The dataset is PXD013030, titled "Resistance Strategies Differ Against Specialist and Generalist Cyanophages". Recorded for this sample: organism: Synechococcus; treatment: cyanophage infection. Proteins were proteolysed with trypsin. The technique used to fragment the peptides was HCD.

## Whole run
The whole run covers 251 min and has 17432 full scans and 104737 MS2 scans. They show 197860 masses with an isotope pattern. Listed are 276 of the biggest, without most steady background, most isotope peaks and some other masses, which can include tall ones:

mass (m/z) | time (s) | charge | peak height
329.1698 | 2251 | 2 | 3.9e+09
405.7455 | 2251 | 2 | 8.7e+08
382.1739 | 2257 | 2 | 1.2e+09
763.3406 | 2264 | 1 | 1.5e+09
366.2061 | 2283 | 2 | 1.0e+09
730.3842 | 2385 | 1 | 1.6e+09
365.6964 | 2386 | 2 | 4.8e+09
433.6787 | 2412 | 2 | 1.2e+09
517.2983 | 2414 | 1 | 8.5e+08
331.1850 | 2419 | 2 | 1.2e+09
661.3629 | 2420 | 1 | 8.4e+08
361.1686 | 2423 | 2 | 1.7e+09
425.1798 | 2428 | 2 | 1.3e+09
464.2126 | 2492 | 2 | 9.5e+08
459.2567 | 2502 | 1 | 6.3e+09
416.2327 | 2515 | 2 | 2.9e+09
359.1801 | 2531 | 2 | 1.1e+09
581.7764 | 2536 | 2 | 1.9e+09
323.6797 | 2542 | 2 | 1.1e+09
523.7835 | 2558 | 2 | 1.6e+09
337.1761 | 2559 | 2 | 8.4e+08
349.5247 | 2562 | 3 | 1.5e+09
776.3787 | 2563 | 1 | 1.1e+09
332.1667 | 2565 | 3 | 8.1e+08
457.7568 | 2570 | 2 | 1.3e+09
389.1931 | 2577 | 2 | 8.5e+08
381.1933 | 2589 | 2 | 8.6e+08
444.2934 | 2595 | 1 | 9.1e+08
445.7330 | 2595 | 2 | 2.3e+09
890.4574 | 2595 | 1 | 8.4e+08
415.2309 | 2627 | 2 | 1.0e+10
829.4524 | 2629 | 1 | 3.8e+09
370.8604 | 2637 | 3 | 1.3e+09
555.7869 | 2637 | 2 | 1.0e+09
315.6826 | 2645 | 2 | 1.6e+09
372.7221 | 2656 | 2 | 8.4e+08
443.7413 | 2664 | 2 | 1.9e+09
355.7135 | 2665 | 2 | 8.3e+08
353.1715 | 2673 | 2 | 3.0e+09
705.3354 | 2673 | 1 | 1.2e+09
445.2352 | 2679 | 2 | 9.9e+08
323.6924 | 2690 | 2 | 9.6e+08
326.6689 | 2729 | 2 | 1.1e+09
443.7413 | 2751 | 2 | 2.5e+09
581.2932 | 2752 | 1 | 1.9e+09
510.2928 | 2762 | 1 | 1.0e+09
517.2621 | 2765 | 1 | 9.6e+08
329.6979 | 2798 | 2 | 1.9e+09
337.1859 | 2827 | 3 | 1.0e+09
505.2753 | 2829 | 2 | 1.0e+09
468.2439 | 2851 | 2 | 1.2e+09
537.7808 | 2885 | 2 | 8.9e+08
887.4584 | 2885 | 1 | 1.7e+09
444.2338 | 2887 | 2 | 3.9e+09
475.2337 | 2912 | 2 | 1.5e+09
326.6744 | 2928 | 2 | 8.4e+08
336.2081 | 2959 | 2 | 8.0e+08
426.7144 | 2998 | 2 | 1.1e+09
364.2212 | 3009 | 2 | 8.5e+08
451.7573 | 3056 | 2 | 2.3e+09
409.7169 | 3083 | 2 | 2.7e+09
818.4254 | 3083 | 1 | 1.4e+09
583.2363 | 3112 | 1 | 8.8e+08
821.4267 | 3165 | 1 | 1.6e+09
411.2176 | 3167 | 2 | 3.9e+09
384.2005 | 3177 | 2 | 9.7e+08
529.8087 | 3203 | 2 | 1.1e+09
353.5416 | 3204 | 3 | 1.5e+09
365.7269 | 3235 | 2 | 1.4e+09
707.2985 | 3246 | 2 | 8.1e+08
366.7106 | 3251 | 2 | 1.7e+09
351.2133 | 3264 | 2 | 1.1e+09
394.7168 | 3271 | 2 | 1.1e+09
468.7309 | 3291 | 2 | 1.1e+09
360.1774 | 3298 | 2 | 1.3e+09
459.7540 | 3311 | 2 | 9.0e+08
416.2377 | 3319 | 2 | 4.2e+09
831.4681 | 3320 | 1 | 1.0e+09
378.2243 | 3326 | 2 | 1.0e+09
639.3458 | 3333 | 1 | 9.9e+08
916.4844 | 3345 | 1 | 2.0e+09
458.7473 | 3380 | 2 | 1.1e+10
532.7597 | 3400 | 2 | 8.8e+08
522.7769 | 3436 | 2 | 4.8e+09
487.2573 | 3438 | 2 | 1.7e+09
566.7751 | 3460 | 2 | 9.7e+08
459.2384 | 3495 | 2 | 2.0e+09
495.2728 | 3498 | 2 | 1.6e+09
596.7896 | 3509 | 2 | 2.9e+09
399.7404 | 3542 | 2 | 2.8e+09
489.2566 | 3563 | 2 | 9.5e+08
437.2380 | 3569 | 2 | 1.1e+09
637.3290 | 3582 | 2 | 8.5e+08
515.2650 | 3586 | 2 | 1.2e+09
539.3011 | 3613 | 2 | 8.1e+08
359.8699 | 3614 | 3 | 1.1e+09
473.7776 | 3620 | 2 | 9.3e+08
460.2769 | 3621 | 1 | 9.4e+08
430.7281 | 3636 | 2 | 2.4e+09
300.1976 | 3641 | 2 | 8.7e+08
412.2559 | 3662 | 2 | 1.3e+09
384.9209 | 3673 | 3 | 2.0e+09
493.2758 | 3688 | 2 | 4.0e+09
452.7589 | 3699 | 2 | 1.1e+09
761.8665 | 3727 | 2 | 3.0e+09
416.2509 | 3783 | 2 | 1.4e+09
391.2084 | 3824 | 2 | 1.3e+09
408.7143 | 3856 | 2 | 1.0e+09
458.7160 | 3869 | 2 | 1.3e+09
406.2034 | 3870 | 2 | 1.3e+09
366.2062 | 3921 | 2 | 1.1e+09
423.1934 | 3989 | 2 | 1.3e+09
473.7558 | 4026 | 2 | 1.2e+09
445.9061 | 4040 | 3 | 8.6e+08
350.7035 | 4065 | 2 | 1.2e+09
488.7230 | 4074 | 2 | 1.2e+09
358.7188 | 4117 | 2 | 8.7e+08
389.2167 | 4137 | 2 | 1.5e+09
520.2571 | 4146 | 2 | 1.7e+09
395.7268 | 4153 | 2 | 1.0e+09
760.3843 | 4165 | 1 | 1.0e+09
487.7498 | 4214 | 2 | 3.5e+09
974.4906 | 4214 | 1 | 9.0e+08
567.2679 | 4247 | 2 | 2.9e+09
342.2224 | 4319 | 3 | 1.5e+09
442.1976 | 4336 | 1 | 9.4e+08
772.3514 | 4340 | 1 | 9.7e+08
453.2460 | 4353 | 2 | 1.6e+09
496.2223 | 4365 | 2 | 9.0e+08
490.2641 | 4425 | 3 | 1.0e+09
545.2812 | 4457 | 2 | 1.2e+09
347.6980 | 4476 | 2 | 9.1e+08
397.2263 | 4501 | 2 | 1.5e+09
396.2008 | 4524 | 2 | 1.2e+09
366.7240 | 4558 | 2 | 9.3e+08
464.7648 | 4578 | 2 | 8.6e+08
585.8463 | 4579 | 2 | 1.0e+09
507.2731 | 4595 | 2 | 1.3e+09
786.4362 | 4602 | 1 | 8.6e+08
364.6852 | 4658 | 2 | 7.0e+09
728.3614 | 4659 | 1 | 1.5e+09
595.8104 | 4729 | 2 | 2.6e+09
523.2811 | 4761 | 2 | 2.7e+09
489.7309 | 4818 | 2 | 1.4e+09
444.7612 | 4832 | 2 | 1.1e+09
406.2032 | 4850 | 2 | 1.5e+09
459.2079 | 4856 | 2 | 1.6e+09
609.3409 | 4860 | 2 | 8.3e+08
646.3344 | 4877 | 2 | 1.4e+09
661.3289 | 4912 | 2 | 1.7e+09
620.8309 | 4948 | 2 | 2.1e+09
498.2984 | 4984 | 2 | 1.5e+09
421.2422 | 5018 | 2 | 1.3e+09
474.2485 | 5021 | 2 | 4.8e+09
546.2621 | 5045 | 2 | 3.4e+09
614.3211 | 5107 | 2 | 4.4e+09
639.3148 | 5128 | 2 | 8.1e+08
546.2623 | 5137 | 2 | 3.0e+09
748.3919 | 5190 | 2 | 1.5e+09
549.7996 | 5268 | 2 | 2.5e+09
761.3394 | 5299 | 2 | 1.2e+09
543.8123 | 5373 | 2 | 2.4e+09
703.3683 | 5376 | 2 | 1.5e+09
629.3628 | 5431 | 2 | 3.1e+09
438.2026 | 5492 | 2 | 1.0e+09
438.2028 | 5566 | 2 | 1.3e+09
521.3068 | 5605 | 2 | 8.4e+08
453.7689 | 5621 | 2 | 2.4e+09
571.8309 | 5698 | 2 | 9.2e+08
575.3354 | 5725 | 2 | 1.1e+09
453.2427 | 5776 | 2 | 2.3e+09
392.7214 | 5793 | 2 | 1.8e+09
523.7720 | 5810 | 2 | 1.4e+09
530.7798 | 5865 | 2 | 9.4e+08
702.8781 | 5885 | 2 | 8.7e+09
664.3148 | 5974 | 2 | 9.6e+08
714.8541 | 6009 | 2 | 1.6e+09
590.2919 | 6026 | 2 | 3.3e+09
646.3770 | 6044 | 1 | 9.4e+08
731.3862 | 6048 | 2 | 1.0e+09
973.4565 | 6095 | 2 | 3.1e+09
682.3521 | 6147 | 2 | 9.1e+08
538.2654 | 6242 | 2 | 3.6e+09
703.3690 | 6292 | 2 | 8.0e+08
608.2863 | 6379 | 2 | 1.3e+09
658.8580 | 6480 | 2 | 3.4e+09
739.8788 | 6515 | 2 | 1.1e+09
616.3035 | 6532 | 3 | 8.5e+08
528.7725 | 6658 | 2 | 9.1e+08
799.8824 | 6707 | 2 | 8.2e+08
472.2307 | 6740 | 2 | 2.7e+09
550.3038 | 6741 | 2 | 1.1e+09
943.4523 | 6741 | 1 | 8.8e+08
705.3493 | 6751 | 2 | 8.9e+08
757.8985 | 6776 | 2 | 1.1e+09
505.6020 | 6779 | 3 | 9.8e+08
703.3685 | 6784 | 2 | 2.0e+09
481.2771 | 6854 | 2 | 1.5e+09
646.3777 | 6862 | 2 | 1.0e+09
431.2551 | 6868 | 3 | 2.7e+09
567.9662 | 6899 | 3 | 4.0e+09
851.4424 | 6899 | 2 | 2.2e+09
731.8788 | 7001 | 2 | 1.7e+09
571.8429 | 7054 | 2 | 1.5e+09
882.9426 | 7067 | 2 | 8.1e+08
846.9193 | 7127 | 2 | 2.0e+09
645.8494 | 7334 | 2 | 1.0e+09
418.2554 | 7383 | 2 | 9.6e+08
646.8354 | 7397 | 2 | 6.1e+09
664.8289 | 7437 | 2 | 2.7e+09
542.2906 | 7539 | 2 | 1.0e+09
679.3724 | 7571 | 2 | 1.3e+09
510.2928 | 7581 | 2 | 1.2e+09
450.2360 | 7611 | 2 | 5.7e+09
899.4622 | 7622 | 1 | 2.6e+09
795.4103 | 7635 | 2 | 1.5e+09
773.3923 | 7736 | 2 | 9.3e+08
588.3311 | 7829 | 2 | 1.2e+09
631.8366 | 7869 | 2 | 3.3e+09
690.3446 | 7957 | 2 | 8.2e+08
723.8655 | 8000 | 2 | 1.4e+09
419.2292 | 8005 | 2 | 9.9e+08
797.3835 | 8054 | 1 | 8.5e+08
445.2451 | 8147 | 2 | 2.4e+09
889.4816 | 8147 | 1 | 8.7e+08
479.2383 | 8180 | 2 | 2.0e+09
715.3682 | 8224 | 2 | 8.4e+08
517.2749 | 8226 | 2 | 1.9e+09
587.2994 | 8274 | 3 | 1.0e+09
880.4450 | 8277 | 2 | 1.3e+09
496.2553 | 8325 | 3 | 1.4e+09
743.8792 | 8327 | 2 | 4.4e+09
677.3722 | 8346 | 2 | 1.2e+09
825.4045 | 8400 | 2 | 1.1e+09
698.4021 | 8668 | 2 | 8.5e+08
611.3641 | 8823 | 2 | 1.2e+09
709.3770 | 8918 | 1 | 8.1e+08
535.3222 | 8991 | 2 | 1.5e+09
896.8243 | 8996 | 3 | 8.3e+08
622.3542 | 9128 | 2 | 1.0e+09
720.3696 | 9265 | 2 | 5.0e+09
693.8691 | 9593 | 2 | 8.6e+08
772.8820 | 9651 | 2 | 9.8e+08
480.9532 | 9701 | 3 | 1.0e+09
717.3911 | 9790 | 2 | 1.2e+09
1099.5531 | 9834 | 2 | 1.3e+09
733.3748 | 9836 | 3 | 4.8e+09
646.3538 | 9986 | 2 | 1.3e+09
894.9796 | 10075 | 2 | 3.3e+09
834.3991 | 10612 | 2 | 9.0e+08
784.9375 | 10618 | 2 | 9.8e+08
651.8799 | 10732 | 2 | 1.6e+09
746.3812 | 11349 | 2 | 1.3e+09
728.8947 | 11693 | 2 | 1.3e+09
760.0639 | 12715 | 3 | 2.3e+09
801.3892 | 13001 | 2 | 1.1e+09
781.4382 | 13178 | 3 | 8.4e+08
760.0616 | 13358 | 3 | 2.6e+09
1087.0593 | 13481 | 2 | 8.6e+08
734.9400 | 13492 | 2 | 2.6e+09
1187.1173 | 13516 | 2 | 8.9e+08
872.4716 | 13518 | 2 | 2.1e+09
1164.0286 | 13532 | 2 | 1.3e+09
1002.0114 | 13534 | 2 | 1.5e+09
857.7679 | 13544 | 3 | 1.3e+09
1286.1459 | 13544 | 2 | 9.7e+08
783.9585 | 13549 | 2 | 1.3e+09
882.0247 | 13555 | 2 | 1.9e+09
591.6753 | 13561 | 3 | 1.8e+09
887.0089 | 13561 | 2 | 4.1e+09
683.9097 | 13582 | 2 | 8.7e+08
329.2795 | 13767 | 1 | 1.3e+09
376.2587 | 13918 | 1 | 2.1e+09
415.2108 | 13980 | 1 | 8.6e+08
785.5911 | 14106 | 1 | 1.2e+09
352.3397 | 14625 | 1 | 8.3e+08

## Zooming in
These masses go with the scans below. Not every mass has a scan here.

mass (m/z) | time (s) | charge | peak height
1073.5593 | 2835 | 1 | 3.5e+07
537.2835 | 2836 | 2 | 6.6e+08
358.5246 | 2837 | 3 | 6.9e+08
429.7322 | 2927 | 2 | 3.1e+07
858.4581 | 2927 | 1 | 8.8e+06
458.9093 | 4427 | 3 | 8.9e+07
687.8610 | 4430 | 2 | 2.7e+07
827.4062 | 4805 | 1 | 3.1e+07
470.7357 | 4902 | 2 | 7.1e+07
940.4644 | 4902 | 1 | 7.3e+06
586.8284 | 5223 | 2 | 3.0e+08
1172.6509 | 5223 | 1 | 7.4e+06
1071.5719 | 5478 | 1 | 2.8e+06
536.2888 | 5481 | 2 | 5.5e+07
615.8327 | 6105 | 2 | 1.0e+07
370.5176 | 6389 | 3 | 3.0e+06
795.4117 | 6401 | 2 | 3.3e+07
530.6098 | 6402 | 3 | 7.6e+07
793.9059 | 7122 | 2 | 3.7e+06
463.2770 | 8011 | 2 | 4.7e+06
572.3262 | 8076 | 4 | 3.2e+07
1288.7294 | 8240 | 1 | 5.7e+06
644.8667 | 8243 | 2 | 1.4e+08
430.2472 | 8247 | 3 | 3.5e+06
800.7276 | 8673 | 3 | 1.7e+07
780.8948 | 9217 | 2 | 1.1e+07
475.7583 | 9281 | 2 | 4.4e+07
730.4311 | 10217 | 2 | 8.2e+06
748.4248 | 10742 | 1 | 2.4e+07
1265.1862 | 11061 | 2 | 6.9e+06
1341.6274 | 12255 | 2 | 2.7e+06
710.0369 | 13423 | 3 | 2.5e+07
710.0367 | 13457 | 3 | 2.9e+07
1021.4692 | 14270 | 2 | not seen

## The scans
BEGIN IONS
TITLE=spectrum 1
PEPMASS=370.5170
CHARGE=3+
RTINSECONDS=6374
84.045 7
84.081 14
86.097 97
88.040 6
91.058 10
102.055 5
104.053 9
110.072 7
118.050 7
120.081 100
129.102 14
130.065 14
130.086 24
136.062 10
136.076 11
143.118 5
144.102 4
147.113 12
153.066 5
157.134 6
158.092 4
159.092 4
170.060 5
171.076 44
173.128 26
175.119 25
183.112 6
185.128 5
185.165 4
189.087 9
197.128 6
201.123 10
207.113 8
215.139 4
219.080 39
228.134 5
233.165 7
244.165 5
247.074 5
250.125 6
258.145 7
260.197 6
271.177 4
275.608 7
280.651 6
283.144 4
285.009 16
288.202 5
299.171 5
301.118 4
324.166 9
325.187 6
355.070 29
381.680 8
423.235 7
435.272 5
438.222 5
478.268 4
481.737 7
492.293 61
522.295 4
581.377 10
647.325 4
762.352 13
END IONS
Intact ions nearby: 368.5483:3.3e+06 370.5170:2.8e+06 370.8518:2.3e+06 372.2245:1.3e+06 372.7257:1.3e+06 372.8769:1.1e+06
Peptide matches: {"FSIDSHFTR": "confident"}
Peak annotations:
- y1, 175.119
- y3, 423.235
- y4²⁺, 280.651
- y5, 647.325
- y5²⁺, 324.166
- y6, 762.352
- y6²⁺, 381.680
- y7²⁺, 438.222
- y8²⁺, 481.737
- y1-NH3, 158.092
- a2, 207.113
- imm(L/I), 86.097
- imm(D), 88.040
- imm(H), 110.072
- imm(F), 120.081

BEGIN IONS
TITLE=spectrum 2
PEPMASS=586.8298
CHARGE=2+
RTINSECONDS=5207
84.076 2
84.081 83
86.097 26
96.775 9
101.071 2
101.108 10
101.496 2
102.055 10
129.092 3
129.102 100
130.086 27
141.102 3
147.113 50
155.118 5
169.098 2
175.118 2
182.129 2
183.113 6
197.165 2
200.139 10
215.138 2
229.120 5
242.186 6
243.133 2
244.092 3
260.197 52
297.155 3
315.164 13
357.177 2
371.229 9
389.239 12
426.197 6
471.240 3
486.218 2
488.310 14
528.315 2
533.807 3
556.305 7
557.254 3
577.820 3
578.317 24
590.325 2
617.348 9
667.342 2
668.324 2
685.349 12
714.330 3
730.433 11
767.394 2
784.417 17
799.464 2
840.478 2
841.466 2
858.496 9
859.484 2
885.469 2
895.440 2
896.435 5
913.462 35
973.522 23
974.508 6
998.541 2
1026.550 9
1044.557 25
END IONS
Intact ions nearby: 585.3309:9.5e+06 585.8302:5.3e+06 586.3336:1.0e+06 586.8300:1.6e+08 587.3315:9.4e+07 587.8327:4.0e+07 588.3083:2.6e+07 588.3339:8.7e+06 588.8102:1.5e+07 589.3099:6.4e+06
Peptide matches: {"KADQLEVELK": "confident"}
Peak annotations:
- y1, 147.113
- y2, 260.197
- y3, 389.239
- y4, 488.310
- y5, 617.348
- y6, 730.433
- y7, 858.496
- y8, 973.522
- y9, 1044.557
- b2, 200.139
- b3, 315.164
- b5, 556.305
- b6, 685.349
- b7, 784.417
- b8, 913.462
- b9, 1026.550
- y1-H2O, 129.102
- y1-NH3, 130.086
- y2-H2O, 242.186
- y3-H2O, 371.229
- y7-H2O, 840.478
- y7-NH3, 841.466
- b2-H2O, 182.129
- b2-NH3, 183.113
- b3-H2O, 297.155
- b4-NH3, 426.197
- b6-H2O, 667.342
- b6-NH3, 668.324
- b7-NH3, 767.394
- b8-H2O, 895.440
- b8-NH3, 896.435
- a1, 101.108
- a5, 528.315
- a8, 885.469
- a9, 998.541
- precursor-H2O²⁺, 577.820
- precursor-NH3²⁺, 578.317
- int. LE-CO, 215.138
- int. EV, 229.120
- int. LE, 243.133
- int. DQ, 244.092
- int. DQL, 357.177
- int. LEVE, 471.240
- int. DQLE, 486.218
- imm(K-NH3), 84.081
- imm(L/I), 86.097
- imm(Q), 101.071
- imm(E), 102.055

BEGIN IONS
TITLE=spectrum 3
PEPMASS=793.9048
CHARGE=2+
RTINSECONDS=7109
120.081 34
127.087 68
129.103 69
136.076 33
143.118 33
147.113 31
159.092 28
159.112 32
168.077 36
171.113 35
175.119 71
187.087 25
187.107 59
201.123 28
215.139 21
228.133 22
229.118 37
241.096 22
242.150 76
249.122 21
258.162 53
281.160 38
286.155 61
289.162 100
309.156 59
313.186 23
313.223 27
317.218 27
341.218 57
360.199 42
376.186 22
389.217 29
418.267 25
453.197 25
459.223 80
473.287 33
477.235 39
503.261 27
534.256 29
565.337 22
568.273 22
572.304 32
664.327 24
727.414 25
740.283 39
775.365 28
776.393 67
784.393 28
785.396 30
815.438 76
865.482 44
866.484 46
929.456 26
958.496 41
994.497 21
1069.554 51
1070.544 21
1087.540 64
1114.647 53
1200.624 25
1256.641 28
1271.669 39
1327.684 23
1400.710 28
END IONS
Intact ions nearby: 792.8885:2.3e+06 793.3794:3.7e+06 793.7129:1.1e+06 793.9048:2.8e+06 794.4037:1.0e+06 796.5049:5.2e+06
Peptide matches: {"K[Carboxymethyl]EALENDLIVDNR": "likely"}
Peak annotations:
- y1, 175.119
- y2, 289.162
- y4, 503.261
- y8, 958.496
- y9, 1087.540
- y10, 1200.624
- y11, 1271.669
- y12, 1400.710
- b8-H2O²⁺, 477.235
- a1, 159.112
- precursor-NH3²⁺, 785.396

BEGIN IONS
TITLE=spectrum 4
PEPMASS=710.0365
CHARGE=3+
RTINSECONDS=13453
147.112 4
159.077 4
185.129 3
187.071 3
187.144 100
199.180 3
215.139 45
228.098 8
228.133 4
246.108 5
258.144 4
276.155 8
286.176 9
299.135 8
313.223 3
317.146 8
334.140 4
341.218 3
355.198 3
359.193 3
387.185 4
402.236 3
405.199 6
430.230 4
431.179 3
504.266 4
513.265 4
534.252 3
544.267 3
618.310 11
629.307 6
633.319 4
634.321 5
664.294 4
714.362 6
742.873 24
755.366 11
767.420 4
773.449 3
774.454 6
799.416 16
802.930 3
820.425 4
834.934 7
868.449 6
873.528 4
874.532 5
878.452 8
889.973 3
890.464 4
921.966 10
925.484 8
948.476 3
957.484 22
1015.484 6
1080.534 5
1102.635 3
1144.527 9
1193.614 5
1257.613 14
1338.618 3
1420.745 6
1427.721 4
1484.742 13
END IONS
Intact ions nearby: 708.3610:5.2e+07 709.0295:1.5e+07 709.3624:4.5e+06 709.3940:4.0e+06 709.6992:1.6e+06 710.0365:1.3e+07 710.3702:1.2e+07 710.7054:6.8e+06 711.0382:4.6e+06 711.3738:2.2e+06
Peptide matches: {"TLASSAIGGILEM[Oxidation]IHNVEEK": "confident"}
Peak annotations:
- y1, 147.112
- y2, 276.155
- y3, 405.199
- y4, 504.266
- y5, 618.310
- y6, 755.366
- y7, 868.449
- y8, 1015.484
- y9, 1144.527
- y10, 1257.613
- y10²⁺, 629.307
- y12, 1427.721
- y12²⁺, 714.362
- y13, 1484.742
- y13²⁺, 742.873
- y14²⁺, 799.416
- y15²⁺, 834.934
- y16²⁺, 878.452
- y17²⁺, 921.966
- y18²⁺, 957.484
- b2, 215.139
- b3, 286.176
- y2-H2O, 258.144
- y3-H2O, 387.185
- y9-CH4SO, 1080.534
- y10-CH4SO, 1193.614
- y13-CH4SO, 1420.745
- y14-CH4SO²⁺, 767.420
- y15-CH4SO²⁺, 802.930
- y17-CH4SO²⁺, 889.973
- y18-CH4SO²⁺, 925.484
- y18-H2O²⁺, 948.476
- b4-H2O, 355.198
- b6-H2O, 513.265
- a2, 187.144
- int. AS, 159.077
- int. LA, 185.129
- int. ASS-H2O, 228.098
- int. IGG, 228.133
- int. ASS, 246.108
- int. ASSA, 317.146
- int. IGGI, 341.218
- int. LASS, 359.193
- y17-CH4SO²⁺ 13C, 890.464

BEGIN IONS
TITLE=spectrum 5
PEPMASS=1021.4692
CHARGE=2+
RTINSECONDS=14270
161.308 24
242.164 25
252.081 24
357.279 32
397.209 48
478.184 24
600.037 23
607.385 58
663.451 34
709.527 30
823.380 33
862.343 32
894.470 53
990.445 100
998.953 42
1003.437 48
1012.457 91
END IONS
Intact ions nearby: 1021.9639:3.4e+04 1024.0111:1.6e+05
Peptide matches: not identified

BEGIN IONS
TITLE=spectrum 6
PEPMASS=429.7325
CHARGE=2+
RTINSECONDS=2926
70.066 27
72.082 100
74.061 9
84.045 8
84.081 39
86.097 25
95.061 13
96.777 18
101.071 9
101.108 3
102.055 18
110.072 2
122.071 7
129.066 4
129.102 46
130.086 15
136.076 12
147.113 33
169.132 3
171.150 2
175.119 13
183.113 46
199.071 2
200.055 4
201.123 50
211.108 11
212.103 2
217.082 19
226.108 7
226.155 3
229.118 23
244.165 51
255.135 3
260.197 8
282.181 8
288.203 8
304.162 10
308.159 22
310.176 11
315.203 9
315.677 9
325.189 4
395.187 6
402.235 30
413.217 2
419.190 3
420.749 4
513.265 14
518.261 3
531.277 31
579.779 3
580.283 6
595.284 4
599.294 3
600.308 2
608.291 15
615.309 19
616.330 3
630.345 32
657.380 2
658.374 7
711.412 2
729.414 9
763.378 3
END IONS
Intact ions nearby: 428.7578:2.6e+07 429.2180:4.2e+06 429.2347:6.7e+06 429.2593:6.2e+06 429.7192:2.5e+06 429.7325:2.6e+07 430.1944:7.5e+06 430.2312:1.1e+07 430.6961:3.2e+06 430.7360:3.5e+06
Peptide matches: {"EVVESAPK": "confident"}
Peak annotations:
- y1, 147.113
- y2, 244.165
- y3, 315.203
- y4, 402.235
- y5, 531.277
- y6, 630.345
- y6²⁺, 315.677
- y7, 729.414
- b2, 229.118
- y1-H2O, 129.102
- y1-NH3, 130.086
- y2-H2O, 226.155
- y5-H2O, 513.265
- b2-H2O, 211.108
- b3-H2O, 310.176
- a1, 102.055
- a2, 201.123
- int. ES-H2O, 199.071
- int. ES, 217.082
- imm(P), 70.066
- imm(V), 72.082
- imm(E-H2O), 84.045
- imm(K-NH3), 84.081
- imm(K), 101.108

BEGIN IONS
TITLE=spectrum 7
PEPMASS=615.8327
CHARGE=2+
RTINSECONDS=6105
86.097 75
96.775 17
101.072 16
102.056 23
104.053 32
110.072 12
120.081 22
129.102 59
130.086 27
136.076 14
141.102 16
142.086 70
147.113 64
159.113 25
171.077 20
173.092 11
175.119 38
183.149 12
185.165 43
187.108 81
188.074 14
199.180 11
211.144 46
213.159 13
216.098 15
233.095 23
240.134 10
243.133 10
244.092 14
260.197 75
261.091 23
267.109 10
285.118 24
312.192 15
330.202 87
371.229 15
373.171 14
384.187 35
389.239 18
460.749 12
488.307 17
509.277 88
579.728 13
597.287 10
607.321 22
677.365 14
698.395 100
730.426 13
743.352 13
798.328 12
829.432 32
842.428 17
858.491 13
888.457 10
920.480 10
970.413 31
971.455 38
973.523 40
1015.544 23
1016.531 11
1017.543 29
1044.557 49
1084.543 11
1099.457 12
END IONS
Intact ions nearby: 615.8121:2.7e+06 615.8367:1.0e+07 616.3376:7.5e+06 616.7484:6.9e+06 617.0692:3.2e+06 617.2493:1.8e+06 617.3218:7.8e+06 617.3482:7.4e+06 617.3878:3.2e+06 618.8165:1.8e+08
Relative to scan 2, this peptide measures about 58.01 Da heavier. Shared peaks include scan 2's y1, y2, y3, y4, y6, y7, y8 and y9. Moved by the same mass: that scan's b3 to 373.171, b6 to 743.352, b7 to 842.428, b9 to 1084.543.
Peptide matches: {"K[Carboxymethyl]ADQLEVELK": "likely"}
Peak annotations:
- y1, 147.113
- y2, 260.197
- y3, 389.239
- y4, 488.307
- y6, 730.426
- y7, 858.491
- y8, 973.523
- y9, 1044.557
- b3, 373.171
- b6, 743.352
- b7, 842.428
- b9, 1084.543
- y1-H2O, 129.102
- y1-NH3, 130.086
- y3-H2O, 371.229
- b2-H2O, 240.134
- b5-NH3, 597.287
- a1, 159.113
- precursor-NH3²⁺, 607.321
- imm(L/I), 86.097
- imm(Q), 101.072
- imm(E), 102.056

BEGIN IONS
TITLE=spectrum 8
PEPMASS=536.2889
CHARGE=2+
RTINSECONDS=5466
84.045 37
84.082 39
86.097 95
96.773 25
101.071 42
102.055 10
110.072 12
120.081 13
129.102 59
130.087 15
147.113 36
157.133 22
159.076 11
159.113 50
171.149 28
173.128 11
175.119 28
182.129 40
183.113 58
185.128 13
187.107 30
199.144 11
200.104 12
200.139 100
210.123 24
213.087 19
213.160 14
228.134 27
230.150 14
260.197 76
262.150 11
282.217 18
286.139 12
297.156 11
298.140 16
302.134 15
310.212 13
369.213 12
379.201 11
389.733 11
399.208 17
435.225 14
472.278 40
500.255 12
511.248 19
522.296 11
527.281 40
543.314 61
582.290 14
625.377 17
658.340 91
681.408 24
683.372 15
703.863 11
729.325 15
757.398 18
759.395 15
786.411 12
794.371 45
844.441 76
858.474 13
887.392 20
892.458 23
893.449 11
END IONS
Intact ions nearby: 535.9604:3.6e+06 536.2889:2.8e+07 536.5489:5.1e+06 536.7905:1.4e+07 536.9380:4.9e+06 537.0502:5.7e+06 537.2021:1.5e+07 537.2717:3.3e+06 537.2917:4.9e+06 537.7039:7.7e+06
Peptide matches: {"QVSVDAPDIK": "confident"}
Peak annotations:
- y1, 147.113
- y2, 260.197
- y4, 472.278
- y5, 543.314
- y6, 658.340
- y8, 844.441
- b2, 228.134
- y1-H2O, 129.102
- y1-NH3, 130.087
- b2-H2O, 210.123
- b3-H2O, 297.156
- b3-NH3, 298.140
- b5-H2O, 511.248
- b6-H2O, 582.290
- b8-H2O, 794.371
- a1, 101.071
- a2, 200.139
- precursor-H2O²⁺, 527.281
- int. VS-CO, 159.113
- int. VS, 187.107
- int. PD, 213.087
- int. VDA, 286.139
- int. SVD, 302.134
- imm(Q-NH3), 84.045
- imm(K-NH3), 84.082
- imm(L/I), 86.097

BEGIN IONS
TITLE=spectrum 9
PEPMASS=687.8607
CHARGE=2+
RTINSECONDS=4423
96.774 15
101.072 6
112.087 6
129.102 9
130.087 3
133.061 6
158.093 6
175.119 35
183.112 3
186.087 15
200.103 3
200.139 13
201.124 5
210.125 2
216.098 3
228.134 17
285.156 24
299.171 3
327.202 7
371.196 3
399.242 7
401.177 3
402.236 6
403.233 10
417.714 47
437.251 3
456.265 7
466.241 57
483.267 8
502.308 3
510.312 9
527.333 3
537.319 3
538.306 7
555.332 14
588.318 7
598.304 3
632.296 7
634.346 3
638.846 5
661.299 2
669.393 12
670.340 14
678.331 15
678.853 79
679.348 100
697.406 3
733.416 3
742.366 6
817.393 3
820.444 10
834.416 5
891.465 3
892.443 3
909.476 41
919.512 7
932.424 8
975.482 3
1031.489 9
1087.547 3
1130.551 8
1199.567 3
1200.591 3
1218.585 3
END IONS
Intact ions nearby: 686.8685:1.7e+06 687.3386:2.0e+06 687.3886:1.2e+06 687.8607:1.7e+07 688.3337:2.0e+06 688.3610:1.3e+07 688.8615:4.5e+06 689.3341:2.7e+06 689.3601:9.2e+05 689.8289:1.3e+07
Peptide matches: {"QVVVDRPDYAGR": "confident"}
Peak annotations:
- y1, 175.119
- y4, 466.241
- y7, 834.416
- y7²⁺, 417.714
- b2, 228.134
- b3, 327.202
- b6, 697.406
- b8, 909.476
- b11, 1200.591
- y1-NH3, 158.093
- y6-NH3, 661.299
- y7-NH3, 817.393
- y8-NH3, 932.424
- y9-NH3, 1031.489
- y10-NH3, 1130.551
- b2-H2O, 210.125
- b8-H2O, 891.465
- b8-NH3, 892.443
- a1, 101.072
- a2, 200.139
- precursor-H2O²⁺, 678.853
- precursor-NH3²⁺, 679.348
- imm(R-NH3), 112.087

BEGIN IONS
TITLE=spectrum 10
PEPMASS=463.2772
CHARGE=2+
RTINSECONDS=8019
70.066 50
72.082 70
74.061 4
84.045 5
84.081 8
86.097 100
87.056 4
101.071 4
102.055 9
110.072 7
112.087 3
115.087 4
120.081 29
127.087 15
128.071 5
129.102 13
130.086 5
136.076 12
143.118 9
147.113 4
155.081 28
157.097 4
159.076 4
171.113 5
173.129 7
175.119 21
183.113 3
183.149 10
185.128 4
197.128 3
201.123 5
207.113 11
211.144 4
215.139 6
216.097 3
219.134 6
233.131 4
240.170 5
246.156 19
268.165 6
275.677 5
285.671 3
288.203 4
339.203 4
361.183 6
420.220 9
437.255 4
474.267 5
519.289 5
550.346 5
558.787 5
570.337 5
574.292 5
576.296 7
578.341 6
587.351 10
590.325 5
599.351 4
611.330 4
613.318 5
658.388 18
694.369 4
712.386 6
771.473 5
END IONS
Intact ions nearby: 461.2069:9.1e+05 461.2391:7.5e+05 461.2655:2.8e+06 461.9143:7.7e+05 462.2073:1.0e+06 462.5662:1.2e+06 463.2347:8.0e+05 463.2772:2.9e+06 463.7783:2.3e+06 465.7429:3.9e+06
Peptide matches: {"GPIALLDAR": "confident"}
Peak annotations:
- y1, 175.119
- y2, 246.156
- y3, 361.183
- y4, 474.267
- y5, 587.351
- y6, 658.388
- y7, 771.473
- b2, 155.081
- b3, 268.165
- b4, 339.203
- a2, 127.087
- a3, 240.170
- int. PI-CO, 183.149
- int. IA, 185.128
- int. PI, 211.144
- imm(P), 70.066
- imm(L/I), 86.097
- imm(R-NH3), 112.087

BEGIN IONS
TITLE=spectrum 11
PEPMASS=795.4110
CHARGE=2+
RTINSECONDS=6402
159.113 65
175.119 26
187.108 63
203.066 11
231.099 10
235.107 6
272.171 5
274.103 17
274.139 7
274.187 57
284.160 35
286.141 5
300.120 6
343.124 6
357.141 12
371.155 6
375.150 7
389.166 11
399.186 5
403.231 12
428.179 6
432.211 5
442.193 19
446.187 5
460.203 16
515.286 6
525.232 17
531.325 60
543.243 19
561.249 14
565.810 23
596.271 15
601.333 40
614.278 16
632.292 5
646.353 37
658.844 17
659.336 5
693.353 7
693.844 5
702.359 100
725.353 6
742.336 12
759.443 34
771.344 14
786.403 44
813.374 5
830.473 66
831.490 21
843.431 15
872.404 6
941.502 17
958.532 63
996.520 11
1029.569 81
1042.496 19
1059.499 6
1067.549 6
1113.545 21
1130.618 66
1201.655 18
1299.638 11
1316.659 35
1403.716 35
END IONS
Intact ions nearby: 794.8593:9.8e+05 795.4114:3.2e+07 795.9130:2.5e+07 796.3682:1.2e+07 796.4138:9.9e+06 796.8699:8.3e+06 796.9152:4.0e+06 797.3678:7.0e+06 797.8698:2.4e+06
Peptide matches: {"SVSDATAQAIDKEVR": "confident"}
Peak annotations:
- y1, 175.119
- y2, 274.187
- y3, 403.231
- y4, 531.325
- y5, 646.353
- y6, 759.443
- y7, 830.473
- y8, 958.532
- y9, 1029.569
- y9²⁺, 515.286
- y10, 1130.618
- y10²⁺, 565.810
- y11, 1201.655
- y11²⁺, 601.333
- y13, 1403.716
- y13²⁺, 702.359
- b2, 187.108
- b3, 274.139
- b4, 389.166
- b5, 460.203
- b6, 561.249
- b7, 632.292
- b11, 1059.499
- y8-NH3, 941.502
- y13-H2O²⁺, 693.353
- y13-NH3²⁺, 693.844
- b4-H2O, 371.155
- b5-H2O, 442.193
- b6-H2O, 543.243
- b7-H2O, 614.278
- b8-H2O, 742.336
- b9-H2O, 813.374
- a2, 159.113
- a5, 432.211
- precursor-H2O²⁺, 786.403
- int. SD, 203.066
- int. SDA, 274.103
- int. SDAT, 375.150
- y7 13C, 831.490

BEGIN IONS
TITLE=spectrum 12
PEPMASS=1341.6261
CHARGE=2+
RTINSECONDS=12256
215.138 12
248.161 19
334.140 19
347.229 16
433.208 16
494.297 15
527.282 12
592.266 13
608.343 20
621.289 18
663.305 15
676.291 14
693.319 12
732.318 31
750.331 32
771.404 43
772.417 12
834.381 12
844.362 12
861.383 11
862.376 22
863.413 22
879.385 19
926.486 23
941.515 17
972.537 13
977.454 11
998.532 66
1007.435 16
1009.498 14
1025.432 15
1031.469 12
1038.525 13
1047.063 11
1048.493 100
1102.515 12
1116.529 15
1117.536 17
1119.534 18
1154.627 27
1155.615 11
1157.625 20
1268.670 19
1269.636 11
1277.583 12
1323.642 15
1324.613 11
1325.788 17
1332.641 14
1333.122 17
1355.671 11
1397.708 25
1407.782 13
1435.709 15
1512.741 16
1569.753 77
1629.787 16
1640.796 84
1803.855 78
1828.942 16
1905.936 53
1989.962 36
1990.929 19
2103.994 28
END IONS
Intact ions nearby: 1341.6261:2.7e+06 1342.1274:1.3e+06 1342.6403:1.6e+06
Peptide matches: {"YSTVQNWYAGDENGVGGIYNFVTK": "confident"}
Peak annotations:
- y2, 248.161
- y3, 347.229
- y4, 494.297
- y5, 608.343
- y6, 771.404
- y8, 941.515
- y9, 998.532
- y11, 1154.627
- y12, 1268.670
- y13, 1397.708
- y14, 1512.741
- y15, 1569.753
- y16, 1640.796
- y17, 1803.855
- y18, 1989.962
- y19, 2103.994
- y20²⁺, 1116.529
- b6, 693.319
- b7, 879.385
- b3-H2O, 334.140
- b4-H2O, 433.208
- b6-NH3, 676.291
- b7-H2O, 861.383
- b7-NH3, 862.376
- b8-NH3, 1025.432
- precursor-H2O²⁺, 1332.641
- precursor-NH3²⁺, 1333.122
- y6 13C, 772.417
- y11 13C, 1155.615

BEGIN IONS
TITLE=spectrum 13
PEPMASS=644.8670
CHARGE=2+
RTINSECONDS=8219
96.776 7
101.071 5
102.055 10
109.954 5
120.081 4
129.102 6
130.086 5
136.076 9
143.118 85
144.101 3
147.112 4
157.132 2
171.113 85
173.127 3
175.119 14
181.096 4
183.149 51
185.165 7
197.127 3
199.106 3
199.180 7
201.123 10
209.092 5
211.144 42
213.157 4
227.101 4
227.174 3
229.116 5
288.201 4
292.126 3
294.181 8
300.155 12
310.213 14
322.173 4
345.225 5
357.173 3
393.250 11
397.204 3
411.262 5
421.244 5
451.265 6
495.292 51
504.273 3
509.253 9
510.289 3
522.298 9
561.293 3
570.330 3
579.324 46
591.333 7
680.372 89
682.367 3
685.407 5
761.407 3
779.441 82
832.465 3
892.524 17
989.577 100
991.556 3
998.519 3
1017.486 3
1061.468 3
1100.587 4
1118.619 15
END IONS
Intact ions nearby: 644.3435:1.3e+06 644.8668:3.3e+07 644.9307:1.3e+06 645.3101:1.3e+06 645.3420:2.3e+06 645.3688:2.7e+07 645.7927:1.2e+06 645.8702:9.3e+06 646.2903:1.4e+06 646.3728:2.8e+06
Peptide matches: {"AVEPIVTGAYLR": "confident"}
Peak annotations:
- y1, 175.119
- y2, 288.201
- y3, 451.265
- y4, 522.298
- y5, 579.324
- y6, 680.372
- y7, 779.441
- y8, 892.524
- y9, 989.577
- y9²⁺, 495.292
- y10, 1118.619
- b2, 171.113
- b3, 300.155
- b4, 397.204
- b5, 510.289
- a2, 143.118
- int. VT-CO, 173.127
- int. PI-CO, 183.149
- int. IV-CO, 185.165
- int. EP-CO, 199.106
- int. VT, 201.123
- int. EP-H2O, 209.092
- int. PI, 211.144
- int. IV, 213.157
- int. EP, 227.101
- int. VE, 229.116
- int. GAY, 292.126
- int. PIV, 310.213
- int. PIVT, 411.262
- imm(E), 102.055
- imm(Y), 136.076

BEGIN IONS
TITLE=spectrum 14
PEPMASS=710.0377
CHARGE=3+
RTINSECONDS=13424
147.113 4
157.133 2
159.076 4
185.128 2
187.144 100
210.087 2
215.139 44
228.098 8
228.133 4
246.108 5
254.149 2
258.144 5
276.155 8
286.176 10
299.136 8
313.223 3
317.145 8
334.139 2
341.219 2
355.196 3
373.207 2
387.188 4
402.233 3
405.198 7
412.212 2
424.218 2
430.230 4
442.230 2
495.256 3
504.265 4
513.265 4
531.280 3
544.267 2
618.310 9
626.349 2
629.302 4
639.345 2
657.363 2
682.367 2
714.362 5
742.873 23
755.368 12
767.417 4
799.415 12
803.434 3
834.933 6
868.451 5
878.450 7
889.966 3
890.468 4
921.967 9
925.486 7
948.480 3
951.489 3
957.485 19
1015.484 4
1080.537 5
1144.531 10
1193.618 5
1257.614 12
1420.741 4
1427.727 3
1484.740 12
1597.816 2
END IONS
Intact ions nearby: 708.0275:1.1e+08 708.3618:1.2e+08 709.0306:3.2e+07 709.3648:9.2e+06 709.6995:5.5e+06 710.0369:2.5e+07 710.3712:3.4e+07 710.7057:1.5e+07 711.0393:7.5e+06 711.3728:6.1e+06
The same precursor as scan 4 and at about the same time. The peaks in common include scan 4's y12²⁺, y13, y13²⁺, y14²⁺, y15²⁺, y16²⁺, y17²⁺ and y18²⁺.
Peptide matches: {"TLASSAIGGILEM[Oxidation]IHNVEEK": "confident"}
Peak annotations:
- y1, 147.113
- y2, 276.155
- y3, 405.198
- y4, 504.265
- y5, 618.310
- y6, 755.368
- y7, 868.451
- y8, 1015.484
- y9, 1144.531
- y10, 1257.614
- y12, 1427.727
- y12²⁺, 714.362
- y13, 1484.740
- y13²⁺, 742.873
- y14, 1597.816
- y14²⁺, 799.415
- y15²⁺, 834.933
- y16²⁺, 878.450
- y17²⁺, 921.967
- y18²⁺, 957.485
- b2, 215.139
- b3, 286.176
- b4, 373.207
- b6, 531.280
- y2-H2O, 258.144
- y3-H2O, 387.188
- y8-CH4SO, 951.489
- y9-CH4SO, 1080.537
- y10-CH4SO, 1193.618
- y12-CH4SO²⁺, 682.367
- y13-CH4SO, 1420.741
- y14-CH4SO²⁺, 767.417
- y17-CH4SO²⁺, 889.966
- y18-CH4SO²⁺, 925.486
- y18-H2O²⁺, 948.480
- b4-H2O, 355.196
- b5-H2O, 442.230
- b6-H2O, 513.265
- b7-H2O, 626.349
- a2, 187.144
- int. LA-CO, 157.133
- int. AS, 159.076
- int. LA, 185.128
- int. ASS-H2O, 228.098
- int. IGG, 228.133
- int. ASS, 246.108
- int. ASSA, 317.145
- int. IGGI, 341.219
- y17-CH4SO²⁺ 13C, 890.468

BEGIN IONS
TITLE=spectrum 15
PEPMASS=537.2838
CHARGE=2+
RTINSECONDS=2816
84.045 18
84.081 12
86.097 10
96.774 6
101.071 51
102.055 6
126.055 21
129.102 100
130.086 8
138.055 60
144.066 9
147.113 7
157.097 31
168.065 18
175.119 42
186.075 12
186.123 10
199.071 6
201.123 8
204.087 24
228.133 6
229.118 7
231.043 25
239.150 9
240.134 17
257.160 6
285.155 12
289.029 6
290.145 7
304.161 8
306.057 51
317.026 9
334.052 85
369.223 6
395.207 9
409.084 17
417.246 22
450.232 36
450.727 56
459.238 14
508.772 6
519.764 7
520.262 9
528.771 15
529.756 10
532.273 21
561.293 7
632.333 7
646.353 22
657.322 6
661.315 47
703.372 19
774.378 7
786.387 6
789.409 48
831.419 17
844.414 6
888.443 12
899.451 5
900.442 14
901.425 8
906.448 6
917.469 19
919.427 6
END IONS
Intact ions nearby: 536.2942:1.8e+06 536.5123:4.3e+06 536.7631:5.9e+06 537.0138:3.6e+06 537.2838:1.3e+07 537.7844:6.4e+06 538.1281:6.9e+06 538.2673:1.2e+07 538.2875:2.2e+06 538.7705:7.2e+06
Peptide matches: {"GVQKEDIER": "confident"}
Peak annotations:
- y1, 175.119
- y2, 304.161
- y3, 417.246
- y4, 532.273
- y5, 661.315
- y6, 789.409
- y6²⁺, 395.207
- y7, 917.469
- y7²⁺, 459.238
- y8²⁺, 508.772
- b2, 157.097
- b3, 285.155
- b6, 657.322
- b8, 899.451
- b8²⁺, 450.232
- y7-NH3, 900.442
- y7-NH3²⁺, 450.727
- a2, 129.102
- a3, 257.160
- precursor-NH3²⁺, 528.771
- int. DI-CO, 201.123
- int. VQ, 228.133
- int. DI, 229.118
- imm(E-H2O), 84.045
- imm(K-NH3), 84.081
- imm(L/I), 86.097
- imm(Q), 101.071
- imm(E), 102.055

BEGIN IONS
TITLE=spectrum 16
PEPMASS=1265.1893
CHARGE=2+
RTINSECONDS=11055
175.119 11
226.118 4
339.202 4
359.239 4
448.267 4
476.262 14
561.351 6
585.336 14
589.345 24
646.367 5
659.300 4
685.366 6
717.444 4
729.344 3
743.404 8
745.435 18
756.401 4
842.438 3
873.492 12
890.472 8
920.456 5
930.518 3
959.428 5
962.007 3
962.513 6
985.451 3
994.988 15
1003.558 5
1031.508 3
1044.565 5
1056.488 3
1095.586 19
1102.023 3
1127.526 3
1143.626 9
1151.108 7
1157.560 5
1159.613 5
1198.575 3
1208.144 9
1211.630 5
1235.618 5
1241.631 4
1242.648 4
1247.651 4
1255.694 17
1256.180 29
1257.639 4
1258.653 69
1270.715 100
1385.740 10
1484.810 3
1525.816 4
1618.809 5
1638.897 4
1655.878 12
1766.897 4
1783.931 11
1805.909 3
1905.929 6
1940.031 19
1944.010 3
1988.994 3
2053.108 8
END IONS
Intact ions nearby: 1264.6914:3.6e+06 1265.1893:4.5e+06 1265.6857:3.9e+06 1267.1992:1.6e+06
Peptide matches: none found

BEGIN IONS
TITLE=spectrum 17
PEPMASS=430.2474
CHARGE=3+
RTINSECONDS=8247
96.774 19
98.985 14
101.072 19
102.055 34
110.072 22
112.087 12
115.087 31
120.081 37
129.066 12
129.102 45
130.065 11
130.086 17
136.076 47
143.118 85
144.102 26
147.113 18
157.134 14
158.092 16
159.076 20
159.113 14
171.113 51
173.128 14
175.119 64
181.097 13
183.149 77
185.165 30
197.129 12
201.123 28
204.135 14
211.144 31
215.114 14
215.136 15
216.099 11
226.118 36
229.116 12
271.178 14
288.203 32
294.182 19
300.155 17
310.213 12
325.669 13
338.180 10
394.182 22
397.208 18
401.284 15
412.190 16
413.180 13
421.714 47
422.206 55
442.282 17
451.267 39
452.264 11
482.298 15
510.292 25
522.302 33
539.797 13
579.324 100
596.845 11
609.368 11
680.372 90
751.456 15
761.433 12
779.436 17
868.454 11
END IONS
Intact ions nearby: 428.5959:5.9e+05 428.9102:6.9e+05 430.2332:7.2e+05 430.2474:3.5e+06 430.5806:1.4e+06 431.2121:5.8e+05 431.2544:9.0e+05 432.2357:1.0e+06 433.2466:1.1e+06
Same neutral mass as scan 13, in a different charge state and at about the same time. Recurring here: scan 13's b5, y1, y2, y3, y4, y5, y6 and y7.
Peptide matches: {"AVEPIVTGAYLR": "confident"}
Peak annotations:
- y1, 175.119
- y2, 288.203
- y3, 451.267
- y4, 522.302
- y5, 579.324
- y6, 680.372
- y7, 779.436
- b2, 171.113
- b3, 300.155
- b4, 397.208
- b5, 510.292
- y1-NH3, 158.092
- y2-NH3, 271.178
- y7-H2O, 761.433
- a2, 143.118
- a5, 482.298
- int. GA-CO, 101.072
- int. GA, 129.066
- int. TG, 159.076
- int. VT-CO, 173.128
- int. PI-CO, 183.149
- int. VT, 201.123
- int. PI, 211.144
- int. VE, 229.116
- int. PIV, 310.213
- imm(E), 102.055
- imm(R-NH3), 112.087
- imm(Y), 136.076
- y3 13C, 452.264

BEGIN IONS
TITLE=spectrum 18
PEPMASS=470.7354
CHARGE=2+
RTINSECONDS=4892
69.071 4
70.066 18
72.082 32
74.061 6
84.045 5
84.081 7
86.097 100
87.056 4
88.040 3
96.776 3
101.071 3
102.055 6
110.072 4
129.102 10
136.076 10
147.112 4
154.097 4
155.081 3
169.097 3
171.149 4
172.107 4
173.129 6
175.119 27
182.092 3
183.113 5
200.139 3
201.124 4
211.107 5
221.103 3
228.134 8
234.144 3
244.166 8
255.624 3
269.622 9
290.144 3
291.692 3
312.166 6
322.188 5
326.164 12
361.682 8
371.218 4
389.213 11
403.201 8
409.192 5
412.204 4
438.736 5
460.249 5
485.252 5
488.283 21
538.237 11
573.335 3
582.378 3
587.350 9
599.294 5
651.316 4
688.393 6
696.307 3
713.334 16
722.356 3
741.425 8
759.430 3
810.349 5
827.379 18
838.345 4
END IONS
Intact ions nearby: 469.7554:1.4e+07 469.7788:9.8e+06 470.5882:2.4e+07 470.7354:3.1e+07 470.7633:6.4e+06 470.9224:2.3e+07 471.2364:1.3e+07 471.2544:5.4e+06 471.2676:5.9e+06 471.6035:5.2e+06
Peptide matches: {"INNNYFR": "confident"}
Peak annotations:
- y1, 175.119
- y2, 322.188
- y3, 485.252
- y4, 599.294
- y5, 713.334
- y6, 827.379
- b2, 228.134
- y5-NH3, 696.307
- y6-NH3, 810.349
- b2-NH3, 211.107
- a2, 200.139
- imm(L/I), 86.097
- imm(N), 87.056
- imm(Y), 136.076

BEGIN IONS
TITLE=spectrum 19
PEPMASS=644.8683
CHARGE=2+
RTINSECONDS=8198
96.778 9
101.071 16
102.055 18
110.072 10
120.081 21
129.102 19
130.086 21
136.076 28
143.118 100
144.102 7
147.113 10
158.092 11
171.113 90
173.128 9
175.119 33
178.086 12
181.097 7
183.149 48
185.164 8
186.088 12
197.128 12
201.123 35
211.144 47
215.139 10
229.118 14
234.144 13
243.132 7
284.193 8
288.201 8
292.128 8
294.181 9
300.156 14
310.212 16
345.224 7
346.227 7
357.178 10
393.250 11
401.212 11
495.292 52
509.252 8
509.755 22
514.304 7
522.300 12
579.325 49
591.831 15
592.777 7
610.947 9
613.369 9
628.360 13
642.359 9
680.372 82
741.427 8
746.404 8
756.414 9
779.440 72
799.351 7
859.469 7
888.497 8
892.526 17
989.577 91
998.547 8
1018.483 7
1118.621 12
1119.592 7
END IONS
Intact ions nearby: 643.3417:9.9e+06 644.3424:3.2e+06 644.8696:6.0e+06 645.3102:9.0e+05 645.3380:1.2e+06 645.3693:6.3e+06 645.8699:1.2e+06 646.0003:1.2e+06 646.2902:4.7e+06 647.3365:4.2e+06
Same neutral mass as scan 17, in a different charge state. The peaks in common include that scan's b2, b3, y1, y2, y4, y5, y6 and y7.
Peptide matches: {"AVEPIVTGAYLR": "confident"}
Peak annotations:
- y1, 175.119
- y2, 288.201
- y4, 522.300
- y5, 579.325
- y6, 680.372
- y7, 779.440
- y8, 892.526
- y9, 989.577
- y9²⁺, 495.292
- y10, 1118.621
- b2, 171.113
- b3, 300.156
- y1-NH3, 158.092
- a2, 143.118
- int. VT-CO, 173.128
- int. PI-CO, 183.149
- int. VT, 201.123
- int. PI, 211.144
- int. VE, 229.118
- int. GAY, 292.128
- int. PIV, 310.212
- imm(E), 102.055
- imm(Y), 136.076

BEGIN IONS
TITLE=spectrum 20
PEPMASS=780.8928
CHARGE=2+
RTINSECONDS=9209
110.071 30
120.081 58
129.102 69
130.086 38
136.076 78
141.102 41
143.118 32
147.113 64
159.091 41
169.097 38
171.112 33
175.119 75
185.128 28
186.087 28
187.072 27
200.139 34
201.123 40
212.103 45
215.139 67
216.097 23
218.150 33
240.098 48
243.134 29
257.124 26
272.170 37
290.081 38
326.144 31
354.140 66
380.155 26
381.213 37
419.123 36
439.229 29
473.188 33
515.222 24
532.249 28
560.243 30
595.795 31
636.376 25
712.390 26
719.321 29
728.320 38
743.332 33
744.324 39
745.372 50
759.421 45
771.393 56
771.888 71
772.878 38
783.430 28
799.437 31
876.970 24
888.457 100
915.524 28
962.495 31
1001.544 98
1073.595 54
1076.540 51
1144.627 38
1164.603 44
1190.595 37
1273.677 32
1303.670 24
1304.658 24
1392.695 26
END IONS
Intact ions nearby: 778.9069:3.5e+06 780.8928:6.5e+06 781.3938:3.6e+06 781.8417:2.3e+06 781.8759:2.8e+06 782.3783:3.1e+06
Peptide matches: {"APNNYIEAQNWLK": "confident"}
Peak annotations:
- y1, 147.113
- y6, 759.421
- y7, 888.457
- y8, 1001.544
- y9, 1164.603
- y11, 1392.695
- y12²⁺, 745.372
- b2, 169.097
- b5, 560.243
- y1-H2O, 129.102
- y1-NH3, 130.086
- b4-NH3, 380.155
- a2, 141.102
- a5, 532.249
- precursor-H2O²⁺, 771.888
- int. PNN, 326.144
- imm(Y), 136.076
- imm(W), 159.091

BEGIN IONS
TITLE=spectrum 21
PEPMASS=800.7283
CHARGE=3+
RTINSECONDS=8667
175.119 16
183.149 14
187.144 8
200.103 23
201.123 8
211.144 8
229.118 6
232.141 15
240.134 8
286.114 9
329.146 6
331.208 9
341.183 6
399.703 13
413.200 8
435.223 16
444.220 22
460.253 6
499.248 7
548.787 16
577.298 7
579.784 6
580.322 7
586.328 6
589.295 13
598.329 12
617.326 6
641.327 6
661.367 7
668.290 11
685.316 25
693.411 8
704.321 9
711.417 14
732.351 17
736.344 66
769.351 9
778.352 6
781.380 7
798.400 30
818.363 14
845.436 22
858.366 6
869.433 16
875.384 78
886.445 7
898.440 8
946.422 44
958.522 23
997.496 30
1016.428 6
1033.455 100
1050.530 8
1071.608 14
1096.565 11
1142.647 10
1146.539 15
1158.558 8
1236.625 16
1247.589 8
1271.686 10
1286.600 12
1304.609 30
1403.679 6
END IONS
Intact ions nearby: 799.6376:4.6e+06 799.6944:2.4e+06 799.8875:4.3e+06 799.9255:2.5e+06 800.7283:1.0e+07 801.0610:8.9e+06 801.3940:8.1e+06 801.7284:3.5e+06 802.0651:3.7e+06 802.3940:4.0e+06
Peptide matches: {"PISDSNAIAQVGTISAGNDEEVGR": "confident"}
Peak annotations:
- y1, 175.119
- y2, 232.141
- y3, 331.208
- y4, 460.253
- y5, 589.295
- y6, 704.321
- y7, 818.363
- y8, 875.384
- y9, 946.422
- y10, 1033.455
- y11, 1146.539
- y12, 1247.589
- y13, 1304.609
- y14, 1403.679
- b2, 211.144
- b4, 413.200
- b7, 685.316
- b8, 798.400
- b9, 869.433
- b10, 997.496
- b11, 1096.565
- y8-NH3, 858.366
- y10-NH3, 1016.428
- y13-H2O, 1286.600
- b7-NH3, 668.290
- b8-NH3, 781.380
- b13-H2O, 1236.625
- a2, 183.149
- int. AQ, 200.103
- int. IS, 201.123
- int. EV, 229.118

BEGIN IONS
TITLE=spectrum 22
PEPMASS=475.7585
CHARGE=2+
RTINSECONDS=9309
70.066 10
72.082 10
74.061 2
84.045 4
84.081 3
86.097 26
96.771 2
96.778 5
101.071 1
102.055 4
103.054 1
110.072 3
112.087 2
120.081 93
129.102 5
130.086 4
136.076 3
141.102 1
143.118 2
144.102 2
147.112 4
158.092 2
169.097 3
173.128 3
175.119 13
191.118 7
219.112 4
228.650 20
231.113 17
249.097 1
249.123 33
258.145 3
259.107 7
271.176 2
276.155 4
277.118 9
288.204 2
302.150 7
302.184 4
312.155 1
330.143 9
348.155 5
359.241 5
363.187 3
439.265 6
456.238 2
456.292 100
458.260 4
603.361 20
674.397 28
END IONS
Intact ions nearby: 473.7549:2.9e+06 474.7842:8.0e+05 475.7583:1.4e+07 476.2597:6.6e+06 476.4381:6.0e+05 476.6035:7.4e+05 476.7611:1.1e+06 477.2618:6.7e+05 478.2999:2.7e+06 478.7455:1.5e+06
Peptide matches: {"EFAFPAIR": "confident"}
Peak annotations:
- y1, 175.119
- y2, 288.204
- y3, 359.241
- y4, 456.292
- y4²⁺, 228.650
- y5, 603.361
- y5²⁺, 302.184
- y6, 674.397
- b2, 277.118
- b3, 348.155
- y1-NH3, 158.092
- y2-NH3, 271.176
- y4-NH3, 439.265
- b2-H2O, 259.107
- b3-H2O, 330.143
- a1, 102.055
- a2, 249.123
- int. PA-CO, 141.102
- int. PA, 169.097
- int. FA-CO, 191.118
- int. FA, 219.112
- imm(P), 70.066
- imm(E-H2O), 84.045
- imm(L/I), 86.097
- imm(R-NH3), 112.087
- imm(F), 120.081

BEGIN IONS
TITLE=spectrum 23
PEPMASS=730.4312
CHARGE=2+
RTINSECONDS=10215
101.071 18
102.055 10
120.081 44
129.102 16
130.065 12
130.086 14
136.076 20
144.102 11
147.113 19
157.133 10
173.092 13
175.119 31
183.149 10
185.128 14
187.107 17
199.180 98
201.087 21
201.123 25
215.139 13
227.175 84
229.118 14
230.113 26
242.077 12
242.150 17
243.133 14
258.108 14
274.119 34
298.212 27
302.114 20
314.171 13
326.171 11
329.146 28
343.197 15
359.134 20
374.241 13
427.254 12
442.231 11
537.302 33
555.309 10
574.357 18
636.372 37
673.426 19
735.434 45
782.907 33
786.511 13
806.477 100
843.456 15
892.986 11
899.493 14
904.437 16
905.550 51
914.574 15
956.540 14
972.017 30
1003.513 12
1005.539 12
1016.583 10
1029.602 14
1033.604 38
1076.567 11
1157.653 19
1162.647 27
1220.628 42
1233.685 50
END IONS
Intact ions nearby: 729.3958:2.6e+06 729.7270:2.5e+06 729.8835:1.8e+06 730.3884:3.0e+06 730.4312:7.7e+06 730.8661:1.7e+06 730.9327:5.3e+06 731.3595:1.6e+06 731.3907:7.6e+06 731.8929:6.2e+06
Peptide matches: {"ILAEQVAVVYAGVK": "confident"}
Peak annotations:
- y1, 147.113
- y4, 374.241
- y5, 537.302
- y6, 636.372
- y7, 735.434
- y8, 806.477
- y9, 905.550
- y10, 1033.604
- y11, 1162.647
- y12, 1233.685
- b2, 227.175
- b3, 298.212
- b4, 427.254
- b5, 555.309
- b11, 1157.653
- y1-H2O, 129.102
- y1-NH3, 130.086
- y10-NH3, 1016.583
- a2, 199.180
- int. LA-CO, 157.133
- int. AE-CO, 173.092
- int. LA, 185.128
- int. AE, 201.087
- int. EQ-CO, 230.113
- int. EQ, 258.108
- int. LAE, 314.171
- int. AEQ, 329.146
- int. LAEQ, 442.231
- imm(Q), 101.071
- imm(E), 102.055
- imm(Y), 136.076

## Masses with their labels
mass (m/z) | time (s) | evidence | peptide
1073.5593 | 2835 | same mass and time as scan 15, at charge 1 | GVQKEDIER
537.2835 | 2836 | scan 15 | GVQKEDIER
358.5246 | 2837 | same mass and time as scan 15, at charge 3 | GVQKEDIER
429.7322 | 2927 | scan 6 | EVVESAPK
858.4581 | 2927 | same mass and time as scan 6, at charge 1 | EVVESAPK
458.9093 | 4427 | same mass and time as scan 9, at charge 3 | QVVVDRPDYAGR
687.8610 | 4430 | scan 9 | QVVVDRPDYAGR
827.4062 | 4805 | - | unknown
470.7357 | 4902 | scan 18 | INNNYFR
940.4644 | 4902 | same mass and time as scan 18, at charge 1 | INNNYFR
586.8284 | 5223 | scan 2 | KADQLEVELK
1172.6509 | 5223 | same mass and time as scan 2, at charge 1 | KADQLEVELK
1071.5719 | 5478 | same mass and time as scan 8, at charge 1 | QVSVDAPDIK
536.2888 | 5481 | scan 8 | QVSVDAPDIK
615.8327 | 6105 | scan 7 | K[Carboxymethyl]ADQLEVELK (uncertain)
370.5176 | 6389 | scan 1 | FSIDSHFTR
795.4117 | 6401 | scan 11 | SVSDATAQAIDKEVR
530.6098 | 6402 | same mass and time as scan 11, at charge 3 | SVSDATAQAIDKEVR
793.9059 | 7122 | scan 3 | K[Carboxymethyl]EALENDLIVDNR (uncertain)
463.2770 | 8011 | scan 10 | GPIALLDAR
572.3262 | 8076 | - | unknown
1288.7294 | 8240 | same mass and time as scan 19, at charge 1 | AVEPIVTGAYLR
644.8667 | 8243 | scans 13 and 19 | AVEPIVTGAYLR
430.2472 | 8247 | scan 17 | AVEPIVTGAYLR
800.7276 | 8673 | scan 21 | PISDSNAIAQVGTISAGNDEEVGR
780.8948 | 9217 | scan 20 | APNNYIEAQNWLK
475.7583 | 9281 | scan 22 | EFAFPAIR
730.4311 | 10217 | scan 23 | ILAEQVAVVYAGVK
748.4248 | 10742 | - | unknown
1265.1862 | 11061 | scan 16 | unknown
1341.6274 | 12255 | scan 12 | YSTVQNWYAGDENGVGGIYNFVTK
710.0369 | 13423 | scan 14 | TLASSAIGGILEM[Oxidation]IHNVEEK
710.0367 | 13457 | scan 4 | TLASSAIGGILEM[Oxidation]IHNVEEK
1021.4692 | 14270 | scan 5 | unknown